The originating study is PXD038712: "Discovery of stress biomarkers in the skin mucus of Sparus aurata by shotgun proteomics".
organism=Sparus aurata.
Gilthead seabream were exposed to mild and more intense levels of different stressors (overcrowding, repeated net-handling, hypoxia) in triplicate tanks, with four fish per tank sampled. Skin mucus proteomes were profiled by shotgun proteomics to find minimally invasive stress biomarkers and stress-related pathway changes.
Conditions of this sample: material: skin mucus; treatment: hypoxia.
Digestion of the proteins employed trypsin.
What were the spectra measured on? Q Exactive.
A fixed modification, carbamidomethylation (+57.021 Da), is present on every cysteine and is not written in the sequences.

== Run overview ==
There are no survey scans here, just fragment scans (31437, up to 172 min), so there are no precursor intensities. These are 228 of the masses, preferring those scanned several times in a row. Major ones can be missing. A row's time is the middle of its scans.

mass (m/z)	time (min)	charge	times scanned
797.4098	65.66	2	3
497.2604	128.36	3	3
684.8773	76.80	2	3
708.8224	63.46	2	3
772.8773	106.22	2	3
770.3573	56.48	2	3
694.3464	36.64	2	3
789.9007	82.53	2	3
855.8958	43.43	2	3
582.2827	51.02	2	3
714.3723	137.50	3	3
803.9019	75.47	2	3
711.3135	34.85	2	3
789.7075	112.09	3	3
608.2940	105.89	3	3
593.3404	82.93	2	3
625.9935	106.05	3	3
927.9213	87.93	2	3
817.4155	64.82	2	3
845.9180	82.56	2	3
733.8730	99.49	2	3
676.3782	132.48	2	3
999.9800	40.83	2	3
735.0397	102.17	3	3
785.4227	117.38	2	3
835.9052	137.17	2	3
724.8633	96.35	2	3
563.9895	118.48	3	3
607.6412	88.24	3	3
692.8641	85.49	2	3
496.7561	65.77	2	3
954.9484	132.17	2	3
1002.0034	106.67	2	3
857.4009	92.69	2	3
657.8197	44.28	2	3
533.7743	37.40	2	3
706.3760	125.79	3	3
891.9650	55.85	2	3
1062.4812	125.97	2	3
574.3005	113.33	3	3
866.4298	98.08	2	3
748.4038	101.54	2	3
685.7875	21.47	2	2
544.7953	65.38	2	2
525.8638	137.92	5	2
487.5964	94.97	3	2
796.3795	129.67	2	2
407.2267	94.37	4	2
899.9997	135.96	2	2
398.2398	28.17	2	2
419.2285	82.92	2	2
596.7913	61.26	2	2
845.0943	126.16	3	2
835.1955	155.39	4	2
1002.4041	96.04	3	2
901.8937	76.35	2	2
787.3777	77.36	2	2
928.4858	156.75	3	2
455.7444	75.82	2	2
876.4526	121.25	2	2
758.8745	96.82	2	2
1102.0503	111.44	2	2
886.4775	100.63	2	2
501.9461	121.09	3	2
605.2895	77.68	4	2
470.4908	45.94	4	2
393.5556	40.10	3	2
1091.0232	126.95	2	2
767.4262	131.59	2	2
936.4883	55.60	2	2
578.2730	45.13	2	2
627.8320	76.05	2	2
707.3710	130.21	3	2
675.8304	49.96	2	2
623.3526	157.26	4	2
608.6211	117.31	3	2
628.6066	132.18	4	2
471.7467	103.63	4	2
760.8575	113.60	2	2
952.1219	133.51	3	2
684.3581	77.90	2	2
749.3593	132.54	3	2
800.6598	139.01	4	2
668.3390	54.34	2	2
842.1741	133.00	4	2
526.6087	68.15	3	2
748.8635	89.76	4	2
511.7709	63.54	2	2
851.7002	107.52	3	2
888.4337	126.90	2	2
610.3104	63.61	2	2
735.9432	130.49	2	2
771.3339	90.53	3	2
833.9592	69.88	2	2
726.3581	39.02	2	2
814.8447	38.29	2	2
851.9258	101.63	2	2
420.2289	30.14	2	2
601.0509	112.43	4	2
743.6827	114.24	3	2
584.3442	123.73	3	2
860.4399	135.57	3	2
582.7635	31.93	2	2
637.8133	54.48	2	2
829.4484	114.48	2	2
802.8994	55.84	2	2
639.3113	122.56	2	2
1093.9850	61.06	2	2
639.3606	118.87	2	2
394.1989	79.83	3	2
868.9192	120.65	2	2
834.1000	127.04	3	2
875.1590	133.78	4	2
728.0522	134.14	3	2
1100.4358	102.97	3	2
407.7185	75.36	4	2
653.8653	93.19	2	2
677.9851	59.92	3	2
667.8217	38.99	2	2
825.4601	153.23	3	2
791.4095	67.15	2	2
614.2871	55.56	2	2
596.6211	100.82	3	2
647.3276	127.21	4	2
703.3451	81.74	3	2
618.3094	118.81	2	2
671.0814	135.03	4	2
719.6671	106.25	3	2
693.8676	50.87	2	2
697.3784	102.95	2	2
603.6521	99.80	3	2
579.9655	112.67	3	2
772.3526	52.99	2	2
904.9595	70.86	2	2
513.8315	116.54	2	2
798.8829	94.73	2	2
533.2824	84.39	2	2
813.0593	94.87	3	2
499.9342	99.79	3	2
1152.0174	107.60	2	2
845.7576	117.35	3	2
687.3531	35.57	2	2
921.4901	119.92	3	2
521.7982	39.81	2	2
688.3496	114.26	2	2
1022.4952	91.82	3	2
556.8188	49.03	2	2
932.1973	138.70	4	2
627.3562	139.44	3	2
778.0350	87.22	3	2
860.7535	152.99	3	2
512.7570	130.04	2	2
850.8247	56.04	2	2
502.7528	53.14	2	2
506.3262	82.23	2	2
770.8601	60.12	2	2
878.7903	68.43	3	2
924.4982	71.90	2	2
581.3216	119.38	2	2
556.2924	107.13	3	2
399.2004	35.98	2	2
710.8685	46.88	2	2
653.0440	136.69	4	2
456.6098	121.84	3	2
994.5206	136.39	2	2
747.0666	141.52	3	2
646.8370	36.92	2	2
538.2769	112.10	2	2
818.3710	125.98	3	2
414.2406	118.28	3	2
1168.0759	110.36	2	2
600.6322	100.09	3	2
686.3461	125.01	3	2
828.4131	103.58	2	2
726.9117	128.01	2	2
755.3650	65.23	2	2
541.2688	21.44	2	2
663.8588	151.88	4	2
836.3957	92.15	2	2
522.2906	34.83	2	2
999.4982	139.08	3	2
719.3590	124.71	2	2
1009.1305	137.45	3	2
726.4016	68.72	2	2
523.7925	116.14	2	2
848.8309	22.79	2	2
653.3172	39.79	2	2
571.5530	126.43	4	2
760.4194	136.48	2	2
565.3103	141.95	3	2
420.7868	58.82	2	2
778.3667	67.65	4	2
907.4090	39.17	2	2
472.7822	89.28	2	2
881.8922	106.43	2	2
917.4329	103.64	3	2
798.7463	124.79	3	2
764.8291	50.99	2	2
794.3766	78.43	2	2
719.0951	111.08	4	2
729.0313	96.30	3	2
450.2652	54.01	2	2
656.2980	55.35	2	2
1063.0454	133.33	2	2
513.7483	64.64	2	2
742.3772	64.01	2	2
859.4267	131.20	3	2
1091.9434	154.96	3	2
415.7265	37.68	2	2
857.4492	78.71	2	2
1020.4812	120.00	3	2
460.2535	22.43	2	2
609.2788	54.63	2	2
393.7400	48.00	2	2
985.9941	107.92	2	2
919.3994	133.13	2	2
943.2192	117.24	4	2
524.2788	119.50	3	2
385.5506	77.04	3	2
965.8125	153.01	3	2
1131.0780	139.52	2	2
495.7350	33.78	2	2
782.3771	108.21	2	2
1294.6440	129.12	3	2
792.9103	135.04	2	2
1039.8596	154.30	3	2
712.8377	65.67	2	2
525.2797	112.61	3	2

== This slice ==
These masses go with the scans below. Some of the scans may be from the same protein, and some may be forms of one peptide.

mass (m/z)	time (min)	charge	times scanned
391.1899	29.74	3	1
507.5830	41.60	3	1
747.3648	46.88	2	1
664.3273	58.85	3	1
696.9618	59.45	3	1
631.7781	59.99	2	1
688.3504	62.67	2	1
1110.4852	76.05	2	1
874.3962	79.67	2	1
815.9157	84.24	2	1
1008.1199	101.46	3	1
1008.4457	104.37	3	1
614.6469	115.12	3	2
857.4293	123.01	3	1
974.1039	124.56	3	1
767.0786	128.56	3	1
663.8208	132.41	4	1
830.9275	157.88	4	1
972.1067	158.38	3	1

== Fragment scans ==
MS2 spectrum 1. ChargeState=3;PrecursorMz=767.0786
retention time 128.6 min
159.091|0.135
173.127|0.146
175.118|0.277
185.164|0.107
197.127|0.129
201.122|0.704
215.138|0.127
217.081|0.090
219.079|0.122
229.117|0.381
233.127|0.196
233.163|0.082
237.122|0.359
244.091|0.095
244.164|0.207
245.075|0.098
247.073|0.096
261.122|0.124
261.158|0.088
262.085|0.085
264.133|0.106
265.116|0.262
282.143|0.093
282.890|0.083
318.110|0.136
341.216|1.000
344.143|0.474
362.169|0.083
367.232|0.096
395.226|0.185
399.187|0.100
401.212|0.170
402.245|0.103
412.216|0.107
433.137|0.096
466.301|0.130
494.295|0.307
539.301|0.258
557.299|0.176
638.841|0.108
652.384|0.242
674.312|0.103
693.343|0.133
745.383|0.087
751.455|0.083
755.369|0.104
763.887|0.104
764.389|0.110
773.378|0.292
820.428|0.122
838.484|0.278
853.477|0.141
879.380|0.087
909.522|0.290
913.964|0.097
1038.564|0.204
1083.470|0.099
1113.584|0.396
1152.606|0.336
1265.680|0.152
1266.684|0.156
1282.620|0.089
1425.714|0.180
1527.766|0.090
Leading candidate: TYITDVPPSLVPYTSGPAVPPK (90%)
From: LIM domain containing preferred translocation partner in lipoma (LPP, A0A671UR65)
Explained peaks: 244.164 -> y2, 341.216 -> y3, 853.477 -> y9, 1113.584 -> y11, 557.299 -> y11^2, 265.116 -> b2, 693.343 -> b6, 494.295 -> y5-NH3, 1265.680 -> b12-H2O, 237.122 -> a2, 264.133 -> PPS-H2O internal, 282.143 -> PPS internal, 362.169 -> PYT internal, 395.226 -> PPSL internal, 1266.684 -> b12-H2O isotope

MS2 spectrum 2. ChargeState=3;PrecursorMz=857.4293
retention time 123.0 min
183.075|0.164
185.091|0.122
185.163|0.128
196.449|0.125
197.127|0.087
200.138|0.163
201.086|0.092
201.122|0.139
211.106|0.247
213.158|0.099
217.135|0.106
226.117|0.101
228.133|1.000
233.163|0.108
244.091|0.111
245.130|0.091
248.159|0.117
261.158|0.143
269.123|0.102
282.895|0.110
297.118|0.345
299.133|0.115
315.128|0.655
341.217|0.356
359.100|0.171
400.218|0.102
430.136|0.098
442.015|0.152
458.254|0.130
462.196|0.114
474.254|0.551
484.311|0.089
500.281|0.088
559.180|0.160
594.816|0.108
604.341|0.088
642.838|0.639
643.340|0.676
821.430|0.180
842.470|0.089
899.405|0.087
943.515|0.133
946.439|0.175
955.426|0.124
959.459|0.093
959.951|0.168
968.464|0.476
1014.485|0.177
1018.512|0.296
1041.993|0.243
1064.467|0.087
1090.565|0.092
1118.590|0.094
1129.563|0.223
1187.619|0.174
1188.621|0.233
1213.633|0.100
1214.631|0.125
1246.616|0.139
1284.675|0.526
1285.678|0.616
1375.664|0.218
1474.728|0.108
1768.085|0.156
Leading candidate: VQLFFPSNYVEEVSNNTKPETK (90%)
From: 1-phosphatidylinositol 4,5-bisphosphate phosphodiesterase gamma (plcg2, A0A671USD7)
Explained peaks: 248.159 -> y2, 474.254 -> y4, 1018.512 -> y9, 1246.616 -> y11, 1375.664 -> y12, 1474.728 -> y13, 968.464 -> y17^2, 1041.993 -> y18^2, 228.133 -> b2, 341.217 -> b3, 400.218 -> y7-H2O^2, 959.459 -> y17-H2O^2, 959.951 -> y17-NH3^2, 211.106 -> b2-NH3, 200.138 -> a2, 299.133 -> PSN internal, 462.196 -> PSNY internal

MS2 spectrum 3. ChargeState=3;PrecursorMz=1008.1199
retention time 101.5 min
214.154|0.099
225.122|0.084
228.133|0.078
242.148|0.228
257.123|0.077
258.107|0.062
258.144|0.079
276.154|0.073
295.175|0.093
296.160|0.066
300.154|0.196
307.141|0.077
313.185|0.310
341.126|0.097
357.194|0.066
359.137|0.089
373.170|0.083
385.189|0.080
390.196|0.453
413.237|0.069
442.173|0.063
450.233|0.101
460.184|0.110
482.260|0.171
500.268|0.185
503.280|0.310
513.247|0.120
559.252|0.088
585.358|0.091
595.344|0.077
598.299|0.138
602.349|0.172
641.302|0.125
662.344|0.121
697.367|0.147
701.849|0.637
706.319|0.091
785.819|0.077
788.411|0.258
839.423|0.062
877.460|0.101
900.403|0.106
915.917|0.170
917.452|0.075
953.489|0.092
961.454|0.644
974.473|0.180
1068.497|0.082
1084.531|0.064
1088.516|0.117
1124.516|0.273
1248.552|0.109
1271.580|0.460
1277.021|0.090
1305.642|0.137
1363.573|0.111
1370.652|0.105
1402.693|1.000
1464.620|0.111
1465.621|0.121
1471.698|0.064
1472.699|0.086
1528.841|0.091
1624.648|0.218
Leading candidate: QLAPGMVQQMQSVCTDCNGEGEVINEK (99%)
From: DnaJ homolog subfamily A member 2 (DNAJA2, A0A671VM37)
Explained peaks: 276.154 -> y2, 390.196 -> y3, 503.280 -> y4, 602.349 -> y5, 788.411 -> y7, 917.452 -> y8, 974.473 -> y9, 1088.516 -> y10, 1248.552 -> y11, 1363.573 -> y12, 1464.620 -> y13, 1624.648 -> y14, 242.148 -> b2, 313.185 -> b3, 598.299 -> b6, 697.367 -> b7, 953.489 -> b9, 1084.531 -> b10, 258.144 -> y2-H2O, 373.170 -> y3-NH3, 357.194 -> y6-H2O^2, 225.122 -> b2-NH3, 295.175 -> b3-H2O, 296.160 -> b3-NH3, 450.233 -> b5-NH3, 214.154 -> a2, 385.189 -> PGMV internal, 513.247 -> PGMVQ internal, 641.302 -> PGMVQQ internal, 1465.621 -> y13 isotope

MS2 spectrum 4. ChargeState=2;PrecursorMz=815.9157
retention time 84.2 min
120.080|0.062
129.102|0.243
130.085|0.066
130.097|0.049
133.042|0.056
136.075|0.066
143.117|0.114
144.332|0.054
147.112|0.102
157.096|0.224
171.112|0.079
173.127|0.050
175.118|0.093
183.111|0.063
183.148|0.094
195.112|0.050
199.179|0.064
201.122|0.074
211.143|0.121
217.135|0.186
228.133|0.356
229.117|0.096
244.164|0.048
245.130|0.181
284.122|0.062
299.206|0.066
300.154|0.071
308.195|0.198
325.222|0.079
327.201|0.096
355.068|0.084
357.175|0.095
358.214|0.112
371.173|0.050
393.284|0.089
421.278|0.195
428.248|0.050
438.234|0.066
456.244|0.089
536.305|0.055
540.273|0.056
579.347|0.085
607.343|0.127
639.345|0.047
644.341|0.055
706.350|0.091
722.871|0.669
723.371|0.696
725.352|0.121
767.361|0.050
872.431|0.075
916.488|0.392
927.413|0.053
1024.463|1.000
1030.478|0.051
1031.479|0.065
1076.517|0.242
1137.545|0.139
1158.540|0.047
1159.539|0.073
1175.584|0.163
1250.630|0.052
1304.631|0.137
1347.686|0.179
Leading candidate: GVAVEVCPISNQVMK (99%)
From: adenosine deaminase (ADA2, A0A671V3Q6)
Explained peaks: 147.112 -> y1, 706.350 -> y6, 916.488 -> y8, 1076.517 -> y9, 1175.584 -> y10, 1304.631 -> y11, 157.096 -> b2, 228.133 -> b3, 327.201 -> b4, 456.244 -> b5, 130.085 -> y1-NH3, 438.234 -> b5-H2O, 129.102 -> a2, 299.206 -> a4, 428.248 -> a5, 300.154 -> AVE internal, 371.173 -> CPI internal, 540.273 -> PISNQ internal, 639.345 -> PISNQV internal, 133.042 -> immonium C(cam)

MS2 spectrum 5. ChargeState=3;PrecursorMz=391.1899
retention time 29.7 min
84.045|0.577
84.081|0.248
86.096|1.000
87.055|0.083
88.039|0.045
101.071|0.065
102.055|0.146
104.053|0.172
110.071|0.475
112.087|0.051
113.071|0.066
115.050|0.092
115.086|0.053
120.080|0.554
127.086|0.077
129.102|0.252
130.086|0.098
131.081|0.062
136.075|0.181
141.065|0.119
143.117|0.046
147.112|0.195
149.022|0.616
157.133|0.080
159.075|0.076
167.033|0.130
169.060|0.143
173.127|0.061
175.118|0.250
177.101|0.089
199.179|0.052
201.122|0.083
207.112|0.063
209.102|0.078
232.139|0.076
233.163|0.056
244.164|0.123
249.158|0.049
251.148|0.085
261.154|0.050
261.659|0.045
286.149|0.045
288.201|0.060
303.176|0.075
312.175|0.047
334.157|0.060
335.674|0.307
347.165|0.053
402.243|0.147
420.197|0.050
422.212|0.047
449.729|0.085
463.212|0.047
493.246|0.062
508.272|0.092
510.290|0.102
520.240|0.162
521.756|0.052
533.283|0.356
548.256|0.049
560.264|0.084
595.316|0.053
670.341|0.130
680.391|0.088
Leading candidate: EGSDLHMVQR (99%)
From: DnaJ homolog subfamily A member 2 (DNAJA2, A0A671VM37)
Explained peaks: 175.118 -> y1, 303.176 -> y2, 402.243 -> y3, 533.283 -> y4, 670.341 -> y5, 335.674 -> y5^2, 449.729 -> y7^2, 493.246 -> y8^2, 521.756 -> y9^2, 286.149 -> y2-NH3, 169.060 -> b2-H2O, 102.055 -> a1, 159.075 -> a2, 84.045 -> immonium E-H2O, 86.096 -> immonium L/I, 88.039 -> immonium D, 101.071 -> immonium Q, 104.053 -> immonium M, 110.071 -> immonium H, 112.087 -> immonium R-NH3

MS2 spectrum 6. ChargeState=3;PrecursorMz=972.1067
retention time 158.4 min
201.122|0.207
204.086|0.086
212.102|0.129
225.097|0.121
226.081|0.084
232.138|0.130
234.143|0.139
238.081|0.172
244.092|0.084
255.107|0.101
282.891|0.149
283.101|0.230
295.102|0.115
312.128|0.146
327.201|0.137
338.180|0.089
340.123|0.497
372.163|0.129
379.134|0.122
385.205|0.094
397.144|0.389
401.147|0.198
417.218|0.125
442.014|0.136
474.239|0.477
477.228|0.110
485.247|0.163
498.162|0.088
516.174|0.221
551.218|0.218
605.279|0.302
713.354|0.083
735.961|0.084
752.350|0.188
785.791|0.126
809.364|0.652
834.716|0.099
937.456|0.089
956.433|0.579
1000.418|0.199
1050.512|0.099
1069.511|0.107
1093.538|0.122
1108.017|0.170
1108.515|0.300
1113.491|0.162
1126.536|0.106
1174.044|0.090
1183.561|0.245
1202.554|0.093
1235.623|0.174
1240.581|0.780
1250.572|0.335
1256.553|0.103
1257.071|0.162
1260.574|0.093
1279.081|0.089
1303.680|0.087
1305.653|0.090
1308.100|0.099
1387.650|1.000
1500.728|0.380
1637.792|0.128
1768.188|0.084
Leading candidate: EGGGGGPGMDDIFSHIFGGGLFGFMGGQGR (99%)
From: DnaJ homolog subfamily A member 2 (DNAJA2, A0A671VM37)
Explained peaks: 232.138 -> y2, 417.218 -> y4, 474.239 -> y5, 605.279 -> y6, 752.350 -> y7, 809.364 -> y8, 956.433 -> y9, 1069.511 -> y10, 1126.536 -> y11, 1183.561 -> y12, 1240.581 -> y13, 1387.650 -> y14, 1500.728 -> y15, 1637.792 -> y16, 1050.512 -> y20^2, 1108.017 -> y21^2, 1250.572 -> y24^2, 1279.081 -> y25^2, 244.092 -> b3, 226.081 -> b3-H2O, 283.101 -> b4-H2O, 340.123 -> b5-H2O, 397.144 -> b6-H2O, 551.218 -> b8-H2O, 212.102 -> GGP internal, 225.097 -> SH internal, 338.180 -> SHI internal, 372.163 -> FSH internal, 401.147 -> PGMD internal, 485.247 -> IFSH internal, 516.174 -> PGMDD internal, 1108.515 -> y21^2 isotope

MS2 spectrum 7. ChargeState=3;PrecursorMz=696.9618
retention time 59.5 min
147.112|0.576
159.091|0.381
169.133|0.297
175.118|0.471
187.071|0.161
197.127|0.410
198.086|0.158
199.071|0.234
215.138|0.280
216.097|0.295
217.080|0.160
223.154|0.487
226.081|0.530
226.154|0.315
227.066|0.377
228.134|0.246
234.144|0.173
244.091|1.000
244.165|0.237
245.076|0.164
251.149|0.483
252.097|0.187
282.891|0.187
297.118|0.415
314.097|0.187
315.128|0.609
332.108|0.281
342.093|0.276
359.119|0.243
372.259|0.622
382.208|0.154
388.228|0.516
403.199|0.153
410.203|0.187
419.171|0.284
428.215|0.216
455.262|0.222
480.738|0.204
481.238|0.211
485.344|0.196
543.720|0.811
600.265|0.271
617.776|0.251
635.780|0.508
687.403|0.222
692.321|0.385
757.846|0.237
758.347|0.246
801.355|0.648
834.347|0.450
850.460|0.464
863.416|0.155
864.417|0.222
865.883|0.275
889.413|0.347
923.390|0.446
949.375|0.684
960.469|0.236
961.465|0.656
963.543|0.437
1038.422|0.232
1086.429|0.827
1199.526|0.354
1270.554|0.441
Leading candidate: DQDESMIALHDCNGDVNR (99%)
From: Ubiquitin associated protein 2-like (UBAP2L, A0A671VQJ6)
Explained peaks: 175.118 -> y1, 388.228 -> y3, 834.347 -> y7, 949.375 -> y8, 1086.429 -> y9, 543.720 -> y9^2, 1199.526 -> y10, 600.265 -> y10^2, 1270.554 -> y11, 635.780 -> y11^2, 692.321 -> y12^2, 757.846 -> y13^2, 801.355 -> y14^2, 865.883 -> y15^2, 923.390 -> y16^2, 244.091 -> b2, 359.119 -> b3, 226.081 -> b2-H2O, 227.066 -> b2-NH3, 342.093 -> b3-NH3, 216.097 -> a2, 199.071 -> ES-H2O internal, 217.080 -> ES internal, 223.154 -> LH-CO internal, 245.076 -> DE internal, 251.149 -> LH internal, 314.097 -> DES-H2O internal, 332.108 -> DES internal, 403.199 -> SMIA internal, 758.347 -> y13^2 isotope

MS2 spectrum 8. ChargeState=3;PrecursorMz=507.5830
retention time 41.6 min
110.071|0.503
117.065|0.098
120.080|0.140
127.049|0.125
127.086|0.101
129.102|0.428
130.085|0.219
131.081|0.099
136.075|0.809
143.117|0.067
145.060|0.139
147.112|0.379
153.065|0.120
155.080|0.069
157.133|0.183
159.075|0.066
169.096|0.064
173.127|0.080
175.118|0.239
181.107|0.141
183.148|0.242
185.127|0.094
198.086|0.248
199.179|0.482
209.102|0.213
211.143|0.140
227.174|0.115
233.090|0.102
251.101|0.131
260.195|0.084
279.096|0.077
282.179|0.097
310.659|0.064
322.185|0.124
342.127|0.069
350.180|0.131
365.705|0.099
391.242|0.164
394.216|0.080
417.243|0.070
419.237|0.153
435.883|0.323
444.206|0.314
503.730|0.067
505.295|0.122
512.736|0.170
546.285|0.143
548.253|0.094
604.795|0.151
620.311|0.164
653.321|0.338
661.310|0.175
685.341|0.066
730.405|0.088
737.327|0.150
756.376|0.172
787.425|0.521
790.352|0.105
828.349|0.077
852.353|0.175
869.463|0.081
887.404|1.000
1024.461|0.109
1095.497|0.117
Leading candidate: GSAPIAHPEDELER (99%)
From: LIM domain containing preferred translocation partner in lipoma (LPP, A0A671UR65)
Explained peaks: 175.118 -> y1, 417.243 -> y3, 546.285 -> y4, 661.310 -> y5, 790.352 -> y6, 887.404 -> y7, 444.206 -> y7^2, 1024.461 -> y8, 512.736 -> y8^2, 1095.497 -> y9, 548.253 -> y9^2, 604.795 -> y10^2, 653.321 -> y11^2, 435.883 -> y11^3, 145.060 -> b2, 503.730 -> y8-H2O^2, 127.049 -> b2-H2O, 198.086 -> b3-H2O, 117.065 -> a2, 282.179 -> API internal, 322.185 -> IAH internal, 342.127 -> PED internal, 419.237 -> PIAH internal, 110.071 -> immonium H

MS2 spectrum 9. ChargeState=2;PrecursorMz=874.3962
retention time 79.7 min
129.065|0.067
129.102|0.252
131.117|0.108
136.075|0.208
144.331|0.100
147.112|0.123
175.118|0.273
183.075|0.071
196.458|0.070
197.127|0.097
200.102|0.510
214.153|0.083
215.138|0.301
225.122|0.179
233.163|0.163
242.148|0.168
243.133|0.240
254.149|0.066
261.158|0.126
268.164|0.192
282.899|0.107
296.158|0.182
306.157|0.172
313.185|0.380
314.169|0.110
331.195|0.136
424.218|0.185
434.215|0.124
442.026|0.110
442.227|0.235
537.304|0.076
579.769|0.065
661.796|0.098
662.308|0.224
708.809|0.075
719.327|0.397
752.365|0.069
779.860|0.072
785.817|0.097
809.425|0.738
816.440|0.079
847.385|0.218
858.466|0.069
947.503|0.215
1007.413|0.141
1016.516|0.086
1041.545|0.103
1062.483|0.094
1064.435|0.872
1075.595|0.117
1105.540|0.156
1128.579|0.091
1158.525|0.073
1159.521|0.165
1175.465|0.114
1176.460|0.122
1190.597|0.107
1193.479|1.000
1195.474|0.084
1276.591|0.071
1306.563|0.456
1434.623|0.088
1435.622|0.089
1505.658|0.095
Leading candidate: ELAQIEGCQGPMQMR (99%)
From: Importin 9 (IPO9, A0A671XL07)
Explained peaks: 175.118 -> y1, 306.157 -> y2, 434.215 -> y3, 662.308 -> y5, 719.327 -> y6, 847.385 -> y7, 1007.413 -> y8, 1064.435 -> y9, 1193.479 -> y10, 1306.563 -> y11, 1434.623 -> y12, 1505.658 -> y13, 243.133 -> b2, 314.169 -> b3, 442.227 -> b4, 1175.465 -> y10-H2O, 1176.460 -> y10-NH3, 708.809 -> y12-H2O^2, 225.122 -> b2-H2O, 296.158 -> b3-H2O, 424.218 -> b4-H2O, 537.304 -> b5-H2O, 215.138 -> a2, 200.102 -> AQ internal, 214.153 -> QI-CO internal, 242.148 -> QI internal, 313.185 -> LAQ internal, 1435.622 -> y12 isotope

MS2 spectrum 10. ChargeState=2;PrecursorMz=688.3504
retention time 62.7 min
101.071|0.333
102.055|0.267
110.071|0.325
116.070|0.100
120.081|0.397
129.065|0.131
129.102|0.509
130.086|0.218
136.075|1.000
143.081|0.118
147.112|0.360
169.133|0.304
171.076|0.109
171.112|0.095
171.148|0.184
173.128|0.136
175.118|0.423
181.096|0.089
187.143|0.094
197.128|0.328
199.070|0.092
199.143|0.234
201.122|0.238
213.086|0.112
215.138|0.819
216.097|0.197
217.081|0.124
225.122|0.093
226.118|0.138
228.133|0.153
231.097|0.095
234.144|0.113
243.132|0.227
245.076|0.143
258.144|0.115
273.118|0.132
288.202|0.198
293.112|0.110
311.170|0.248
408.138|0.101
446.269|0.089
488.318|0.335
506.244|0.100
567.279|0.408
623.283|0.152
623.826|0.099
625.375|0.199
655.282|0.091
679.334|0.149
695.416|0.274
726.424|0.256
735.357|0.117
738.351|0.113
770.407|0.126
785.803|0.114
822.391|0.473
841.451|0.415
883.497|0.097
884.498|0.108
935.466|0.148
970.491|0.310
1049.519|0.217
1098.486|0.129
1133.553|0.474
Leading candidate: EIYEDTHSLLR (90%)
From: Complement component C9 (c9, A0A671XHX8)
Explained peaks: 175.118 -> y1, 288.202 -> y2, 488.318 -> y4, 625.375 -> y5, 726.424 -> y6, 841.451 -> y7, 970.491 -> y8, 1133.553 -> y9, 567.279 -> y9^2, 623.826 -> y10^2, 243.132 -> b2, 225.122 -> b2-H2O, 102.055 -> a1, 215.138 -> a2, 679.334 -> p-H2O^2, 173.128 -> SL-CO internal, 199.070 -> DT-H2O internal, 201.122 -> SL internal, 217.081 -> DT internal, 245.076 -> ED internal, 293.112 -> YE internal, 408.138 -> YED internal, 110.071 -> immonium H, 136.075 -> immonium Y
Another precursor seems to contribute: GAPVNISSSDLTGR, charge 2, m/z 687.36; its peaks: 129.065 -> b2, 226.118 -> b3, 446.269 -> y4, 735.357 -> y7, 822.391 -> y8, 1049.519 -> y10

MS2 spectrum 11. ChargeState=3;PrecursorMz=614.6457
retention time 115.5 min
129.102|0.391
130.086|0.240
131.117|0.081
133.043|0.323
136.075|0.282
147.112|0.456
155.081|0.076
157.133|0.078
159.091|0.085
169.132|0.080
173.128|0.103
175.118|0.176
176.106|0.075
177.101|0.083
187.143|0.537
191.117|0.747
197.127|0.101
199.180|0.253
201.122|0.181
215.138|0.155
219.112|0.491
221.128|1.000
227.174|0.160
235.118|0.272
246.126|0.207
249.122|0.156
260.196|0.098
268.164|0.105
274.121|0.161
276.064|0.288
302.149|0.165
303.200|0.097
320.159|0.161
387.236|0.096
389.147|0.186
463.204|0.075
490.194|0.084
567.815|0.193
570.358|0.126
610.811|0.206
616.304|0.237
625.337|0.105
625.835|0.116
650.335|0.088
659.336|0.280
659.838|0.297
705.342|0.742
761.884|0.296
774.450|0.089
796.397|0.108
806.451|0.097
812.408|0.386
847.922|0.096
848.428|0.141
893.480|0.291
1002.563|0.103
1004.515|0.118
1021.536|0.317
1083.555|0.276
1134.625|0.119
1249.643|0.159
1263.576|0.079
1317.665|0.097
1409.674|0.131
Leading candidate: FATLCDIQSFRDQLK (99%)
From: LIM domain containing preferred translocation partner in lipoma (LPP, A0A671UR65)
Explained peaks: 147.112 -> y1, 260.196 -> y2, 806.451 -> y6, 893.480 -> y7, 1021.536 -> y8, 1134.625 -> y9, 567.815 -> y9^2, 1249.643 -> y10, 1409.674 -> y11, 705.342 -> y11^2, 761.884 -> y12^2, 812.408 -> y13^2, 847.922 -> y14^2, 219.112 -> b2, 320.159 -> b3, 129.102 -> y1-H2O, 130.086 -> y1-NH3, 1004.515 -> y8-NH3, 302.149 -> b3-H2O, 191.117 -> a2, 187.143 -> TL-CO internal, 197.127 -> TL-H2O internal, 215.138 -> TL internal, 246.126 -> LC-CO internal, 274.121 -> LC internal, 276.064 -> CD internal, 389.147 -> LCD internal, 490.194 -> TLCD internal, 133.043 -> immonium C(cam), 848.428 -> y14^2 isotope

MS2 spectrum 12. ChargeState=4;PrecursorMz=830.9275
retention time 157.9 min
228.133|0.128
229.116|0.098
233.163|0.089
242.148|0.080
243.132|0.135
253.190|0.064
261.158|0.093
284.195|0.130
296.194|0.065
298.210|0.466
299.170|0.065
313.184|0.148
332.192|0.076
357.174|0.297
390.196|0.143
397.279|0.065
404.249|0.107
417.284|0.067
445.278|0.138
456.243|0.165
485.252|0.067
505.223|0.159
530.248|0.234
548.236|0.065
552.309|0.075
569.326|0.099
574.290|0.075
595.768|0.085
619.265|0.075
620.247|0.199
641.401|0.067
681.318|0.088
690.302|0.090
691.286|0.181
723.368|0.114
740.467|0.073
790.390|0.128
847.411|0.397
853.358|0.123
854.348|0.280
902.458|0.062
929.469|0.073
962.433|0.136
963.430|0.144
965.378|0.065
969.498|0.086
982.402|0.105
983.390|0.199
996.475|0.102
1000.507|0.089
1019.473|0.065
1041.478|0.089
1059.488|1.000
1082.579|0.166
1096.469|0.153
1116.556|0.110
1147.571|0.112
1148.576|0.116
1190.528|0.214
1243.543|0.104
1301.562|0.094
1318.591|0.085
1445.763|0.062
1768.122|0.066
Leading candidate: ALIFPVVQQFTEAFVQALQMPDGPSSDSGLK (90%)
From: Importin 9 (IPO9, A0A671XL07)
Explained peaks: 404.249 -> y4, 790.390 -> y8, 847.411 -> y9, 962.433 -> y10, 1059.488 -> y11, 530.248 -> y11^2, 1190.528 -> y12, 595.768 -> y12^2, 1318.591 -> y13, 298.210 -> b3, 445.278 -> b4, 641.401 -> b6, 740.467 -> b7, 1041.478 -> y11-H2O, 1301.562 -> y13-NH3, 417.284 -> a4, 296.194 -> PVV internal, 299.170 -> VQA internal, 313.184 -> QAL internal, 552.309 -> PVVQQ internal, 963.430 -> y10 isotope

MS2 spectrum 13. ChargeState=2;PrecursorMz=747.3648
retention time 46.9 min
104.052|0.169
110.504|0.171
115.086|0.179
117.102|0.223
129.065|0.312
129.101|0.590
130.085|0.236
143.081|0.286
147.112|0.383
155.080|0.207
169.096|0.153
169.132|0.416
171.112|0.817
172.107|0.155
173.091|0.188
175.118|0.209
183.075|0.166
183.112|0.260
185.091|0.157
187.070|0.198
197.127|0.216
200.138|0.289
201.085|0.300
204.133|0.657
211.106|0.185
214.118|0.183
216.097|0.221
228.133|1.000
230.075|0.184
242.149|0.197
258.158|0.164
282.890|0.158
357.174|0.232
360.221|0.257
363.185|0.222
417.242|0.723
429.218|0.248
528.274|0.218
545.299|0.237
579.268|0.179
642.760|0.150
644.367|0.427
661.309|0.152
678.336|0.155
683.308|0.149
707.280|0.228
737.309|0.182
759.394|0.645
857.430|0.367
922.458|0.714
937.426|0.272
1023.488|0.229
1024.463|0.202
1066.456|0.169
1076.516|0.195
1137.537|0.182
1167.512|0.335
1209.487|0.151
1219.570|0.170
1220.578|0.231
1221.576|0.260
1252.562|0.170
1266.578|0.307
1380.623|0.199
Leading candidate: IGADNTYDVQGGVGK (99%)
From: Uncharacterized protein (A0A671VBW7)
Explained peaks: 147.112 -> y1, 204.133 -> y2, 360.221 -> y4, 417.242 -> y5, 545.299 -> y6, 644.367 -> y7, 759.394 -> y8, 922.458 -> y9, 1137.537 -> y11, 1252.562 -> y12, 1380.623 -> y14, 171.112 -> b2, 242.149 -> b3, 357.174 -> b4, 129.101 -> y1-H2O, 130.085 -> y1-NH3, 528.274 -> y6-NH3, 214.118 -> GGV internal

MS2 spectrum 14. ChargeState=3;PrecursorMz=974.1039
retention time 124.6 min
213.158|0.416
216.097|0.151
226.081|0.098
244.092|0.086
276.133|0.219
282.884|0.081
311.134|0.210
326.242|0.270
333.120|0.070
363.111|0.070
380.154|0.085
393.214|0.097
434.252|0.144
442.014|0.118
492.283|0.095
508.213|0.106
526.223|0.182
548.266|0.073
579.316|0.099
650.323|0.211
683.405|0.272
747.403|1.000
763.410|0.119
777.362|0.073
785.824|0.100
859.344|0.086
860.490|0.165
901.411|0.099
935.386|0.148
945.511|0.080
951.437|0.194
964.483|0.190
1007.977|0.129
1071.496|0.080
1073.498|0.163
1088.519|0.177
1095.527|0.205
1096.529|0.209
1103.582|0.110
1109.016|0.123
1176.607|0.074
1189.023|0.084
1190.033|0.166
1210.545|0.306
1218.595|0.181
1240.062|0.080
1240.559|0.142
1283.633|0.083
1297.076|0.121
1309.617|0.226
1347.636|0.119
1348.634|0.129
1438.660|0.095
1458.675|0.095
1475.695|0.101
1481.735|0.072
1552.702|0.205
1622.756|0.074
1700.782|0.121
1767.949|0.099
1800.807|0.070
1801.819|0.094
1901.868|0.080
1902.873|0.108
Leading candidate: EAQNTCAMLTTFNEVDMSNISEMRK (99%)
From: Dihydrolipoyllysine-residue succinyltransferase component of 2-oxoglutarate dehydrogenase complex, mitochondrial (DLST, A0A671U1B9)
Explained peaks: 434.252 -> y3, 650.323 -> y5, 763.410 -> y6, 964.483 -> y8, 1095.527 -> y9, 548.266 -> y9^2, 1210.545 -> y10, 1309.617 -> y11, 1438.660 -> y12, 1552.702 -> y13, 1800.807 -> y15, 1901.868 -> y16, 951.437 -> y16^2, 1007.977 -> y17^2, 1073.498 -> y18^2, 1109.016 -> y19^2, 1189.023 -> y20^2, 311.134 -> b3-H2O, 526.223 -> b5-H2O, 333.120 -> TCA internal, 363.111 -> CAM internal, 1096.529 -> y9 isotope, 1801.819 -> y15 isotope, 1902.873 -> y16 isotope

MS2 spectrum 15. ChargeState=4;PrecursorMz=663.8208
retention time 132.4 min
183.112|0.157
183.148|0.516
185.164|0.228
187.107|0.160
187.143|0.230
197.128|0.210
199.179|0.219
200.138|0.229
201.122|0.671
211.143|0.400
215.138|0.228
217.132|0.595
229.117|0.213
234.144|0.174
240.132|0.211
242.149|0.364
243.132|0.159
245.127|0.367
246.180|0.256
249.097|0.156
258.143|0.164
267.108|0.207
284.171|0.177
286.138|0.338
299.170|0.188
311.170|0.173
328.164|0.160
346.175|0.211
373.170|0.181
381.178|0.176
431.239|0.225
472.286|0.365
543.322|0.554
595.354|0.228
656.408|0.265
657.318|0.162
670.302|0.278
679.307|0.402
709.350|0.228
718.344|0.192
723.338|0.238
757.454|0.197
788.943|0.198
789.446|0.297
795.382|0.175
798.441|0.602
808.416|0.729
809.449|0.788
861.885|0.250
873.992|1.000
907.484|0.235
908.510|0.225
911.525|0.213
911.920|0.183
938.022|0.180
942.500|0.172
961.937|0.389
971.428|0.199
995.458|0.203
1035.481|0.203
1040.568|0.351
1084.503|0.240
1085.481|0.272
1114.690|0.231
Leading candidate: SLDGIPFTVDASNHIHCIEDFHK (90%)
From: LIM domain containing preferred translocation partner in lipoma (LPP, A0A671UR65)
Explained peaks: 284.171 -> y2, 431.239 -> y3, 1085.481 -> y8, 861.885 -> y14^2, 961.937 -> y16^2, 1035.481 -> y17^2, 201.122 -> b2, 373.170 -> b4, 183.112 -> b2-H2O

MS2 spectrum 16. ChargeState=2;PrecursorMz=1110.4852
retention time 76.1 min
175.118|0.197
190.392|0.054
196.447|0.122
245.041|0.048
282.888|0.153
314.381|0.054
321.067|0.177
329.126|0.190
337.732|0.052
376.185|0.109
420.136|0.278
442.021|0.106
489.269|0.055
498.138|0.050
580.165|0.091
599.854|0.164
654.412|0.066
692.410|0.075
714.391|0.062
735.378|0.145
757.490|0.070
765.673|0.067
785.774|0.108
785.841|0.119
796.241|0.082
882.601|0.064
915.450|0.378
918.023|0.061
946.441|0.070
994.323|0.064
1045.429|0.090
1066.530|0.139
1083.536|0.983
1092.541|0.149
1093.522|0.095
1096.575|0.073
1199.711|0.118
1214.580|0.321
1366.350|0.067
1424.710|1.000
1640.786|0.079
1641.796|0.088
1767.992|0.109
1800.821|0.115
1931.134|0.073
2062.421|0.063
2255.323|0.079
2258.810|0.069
Leading candidate: CCVCSEPIMPAPGQEETVR (90%)
From: LIM domain containing preferred translocation partner in lipoma (LPP, A0A671UR65)
Explained peaks: 175.118 -> y1, 915.450 -> y8, 1083.536 -> y10, 1214.580 -> y11, 1424.710 -> y13, 1640.786 -> y15, 1800.821 -> y16, 321.067 -> b2, 420.136 -> b3, 580.165 -> b4, 796.241 -> b6, 1641.796 -> y15 isotope

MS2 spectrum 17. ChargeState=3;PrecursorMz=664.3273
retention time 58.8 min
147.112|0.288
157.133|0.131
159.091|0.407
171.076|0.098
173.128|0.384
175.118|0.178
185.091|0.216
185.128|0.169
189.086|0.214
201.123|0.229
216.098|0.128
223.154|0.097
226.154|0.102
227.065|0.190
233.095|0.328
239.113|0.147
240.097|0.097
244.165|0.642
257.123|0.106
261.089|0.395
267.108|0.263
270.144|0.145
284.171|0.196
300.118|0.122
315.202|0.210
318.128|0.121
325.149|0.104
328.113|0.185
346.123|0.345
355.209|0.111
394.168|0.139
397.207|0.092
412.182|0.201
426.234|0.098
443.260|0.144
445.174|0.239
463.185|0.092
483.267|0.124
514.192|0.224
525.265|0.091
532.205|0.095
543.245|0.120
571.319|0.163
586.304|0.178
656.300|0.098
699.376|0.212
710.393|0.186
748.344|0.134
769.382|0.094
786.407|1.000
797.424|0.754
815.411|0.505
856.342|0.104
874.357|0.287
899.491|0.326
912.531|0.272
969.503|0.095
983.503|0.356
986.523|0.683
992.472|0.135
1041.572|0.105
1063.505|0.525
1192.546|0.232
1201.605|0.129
Leading candidate: METTPSSASISISQQQAPK (99%)
From: LIM domain containing preferred translocation partner in lipoma (LPP, A0A671UR65)
Explained peaks: 147.112 -> y1, 244.165 -> y2, 315.202 -> y3, 443.260 -> y4, 571.319 -> y5, 699.376 -> y6, 786.407 -> y7, 899.491 -> y8, 986.523 -> y9, 261.089 -> b2, 463.185 -> b4, 226.154 -> y2-H2O, 426.234 -> y4-NH3, 769.382 -> y7-NH3, 969.503 -> y9-NH3, 445.174 -> b4-H2O, 874.357 -> b9-H2O, 233.095 -> a2

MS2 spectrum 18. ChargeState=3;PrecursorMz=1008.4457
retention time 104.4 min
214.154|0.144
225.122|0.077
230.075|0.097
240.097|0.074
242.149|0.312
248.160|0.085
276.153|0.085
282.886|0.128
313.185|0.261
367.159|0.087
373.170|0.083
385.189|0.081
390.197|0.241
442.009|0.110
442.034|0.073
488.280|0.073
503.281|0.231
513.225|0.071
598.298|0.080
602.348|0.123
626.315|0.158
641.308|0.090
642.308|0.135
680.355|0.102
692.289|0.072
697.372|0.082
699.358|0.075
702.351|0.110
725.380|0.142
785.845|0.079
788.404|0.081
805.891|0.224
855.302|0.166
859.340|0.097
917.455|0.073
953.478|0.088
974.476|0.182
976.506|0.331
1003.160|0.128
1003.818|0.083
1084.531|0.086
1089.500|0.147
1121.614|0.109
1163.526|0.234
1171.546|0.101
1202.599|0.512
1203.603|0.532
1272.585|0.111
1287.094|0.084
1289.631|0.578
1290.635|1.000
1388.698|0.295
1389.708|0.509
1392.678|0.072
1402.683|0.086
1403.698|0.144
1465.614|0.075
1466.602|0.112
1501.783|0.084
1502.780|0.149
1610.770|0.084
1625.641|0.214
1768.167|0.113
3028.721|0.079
Relative to scan 3, the neutral mass is about 0.98 Da heavier. Shared peaks include scan 3's b10, y2, y3, y4, y5, y7, y8 and y9. Moved by the same mass: scan 3's y10 to 1089.500, y13 to 1465.614, y14 to 1625.641.
Leading candidate: QLAPGMVQQMQSVCTDCN(+0.98)GEGEVINEK (98%)
From: DnaJ homolog subfamily A member 2 (DNAJA2, A0A671VM37)
Explained peaks: 276.153 -> y2, 390.197 -> y3, 503.281 -> y4, 602.348 -> y5, 788.404 -> y7, 917.455 -> y8, 974.476 -> y9, 1089.500 -> y10, 1465.614 -> y13, 1625.641 -> y14, 242.149 -> b2, 313.185 -> b3, 598.298 -> b6, 697.372 -> b7, 953.478 -> b9, 1084.531 -> b10, 373.170 -> y3-NH3, 225.122 -> b2-NH3, 214.154 -> a2, 385.189 -> PGMV internal, 641.308 -> PGMVQQ internal

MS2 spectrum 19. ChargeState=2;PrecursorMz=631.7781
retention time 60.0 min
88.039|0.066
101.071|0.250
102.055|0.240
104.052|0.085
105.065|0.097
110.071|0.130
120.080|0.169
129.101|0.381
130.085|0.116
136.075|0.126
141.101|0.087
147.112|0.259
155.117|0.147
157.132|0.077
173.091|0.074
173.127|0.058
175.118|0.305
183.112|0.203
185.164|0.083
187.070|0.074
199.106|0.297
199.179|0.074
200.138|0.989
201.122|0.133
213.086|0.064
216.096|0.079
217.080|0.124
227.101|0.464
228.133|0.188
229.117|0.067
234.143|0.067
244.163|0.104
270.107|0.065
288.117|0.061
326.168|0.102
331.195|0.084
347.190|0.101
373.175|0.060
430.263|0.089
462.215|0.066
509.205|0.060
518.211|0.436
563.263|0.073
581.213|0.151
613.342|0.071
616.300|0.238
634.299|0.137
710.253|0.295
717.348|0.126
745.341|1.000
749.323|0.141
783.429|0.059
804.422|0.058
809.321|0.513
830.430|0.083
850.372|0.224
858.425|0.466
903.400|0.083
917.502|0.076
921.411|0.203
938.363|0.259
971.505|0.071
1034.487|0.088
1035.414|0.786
Leading candidate: NLPEVEMCDR (99%)
From: Ras suppressor protein 1 (RSU1, A0A671X8S8)
Explained peaks: 175.118 -> y1, 581.213 -> y4, 710.253 -> y5, 809.321 -> y6, 938.363 -> y7, 1035.414 -> y8, 518.211 -> y8^2, 228.133 -> b2, 509.205 -> y8-H2O^2, 200.138 -> a2, 326.168 -> PEV internal, 88.039 -> immonium D, 102.055 -> immonium E, 104.052 -> immonium M

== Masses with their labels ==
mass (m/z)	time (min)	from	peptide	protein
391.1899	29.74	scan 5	EGSDLHMVQR	DNAJA2
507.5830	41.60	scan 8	GSAPIAHPEDELER	LPP
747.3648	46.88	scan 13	IGADNTYDVQGGVGK	Uncharacterized protein (A0A671VBW7)
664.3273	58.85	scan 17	METTPSSASISISQQQAPK	LPP
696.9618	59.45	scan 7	DQDESMIALHDCNGDVNR	UBAP2L
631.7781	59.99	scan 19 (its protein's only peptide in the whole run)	NLPEVEMCDR	RSU1 (rests on one peptide)
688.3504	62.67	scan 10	EIYEDTHSLLR	Complement component C9 (A0A671XHX8)
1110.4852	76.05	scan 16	CCVCSEPIMPAPGQEETVR	LPP
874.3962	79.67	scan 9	ELAQIEGCQGPMQMR	IPO9
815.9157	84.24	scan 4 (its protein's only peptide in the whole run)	GVAVEVCPISNQVMK	ADA2 (rests on one peptide)
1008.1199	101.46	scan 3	QLAPGMVQQMQSVCTDCNGEGEVINEK	DNAJA2
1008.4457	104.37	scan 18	QLAPGMVQQMQSVCTDCN(+0.98)GEGEVINEK	DNAJA2
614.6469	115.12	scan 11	FATLCDIQSFRDQLK	LPP
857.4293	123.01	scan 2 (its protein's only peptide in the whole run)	VQLFFPSNYVEEVSNNTKPETK	plcg2 (rests on one peptide)
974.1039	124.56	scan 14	EAQNTCAMLTTFNEVDMSNISEMRK	DLST
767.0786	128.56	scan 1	TYITDVPPSLVPYTSGPAVPPK	LPP
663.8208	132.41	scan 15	SLDGIPFTVDASNHIHCIEDFHK	LPP
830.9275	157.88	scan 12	ALIFPVVQQFTEAFVQALQMPDGPSSDSGLK	IPO9
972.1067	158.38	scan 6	EGGGGGPGMDDIFSHIFGGGLFGFMGGQGR	DNAJA2

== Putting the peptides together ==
- Scans 1, 8, 11, 15, 16 and 17: 6 peptides of LIM domain containing preferred translocation partner in lipoma (LPP, A0A671UR65). These scans cover residues 18-36, 313-348, 461-483, 489-507 and 659-673 of its 728 residues.
- Scans 3, 5, 6 and 18: 3 peptides of DnaJ homolog subfamily A member 2 (DNAJA2, A0A671VM37). These scans cover residues 93-122, 191-217 and 281-290 of its 429 residues.
- Scans 9 and 12: 2 peptides of Importin 9 (IPO9, A0A671XL07). These scans cover residues 252-282 and 654-668 of its 1052 residues.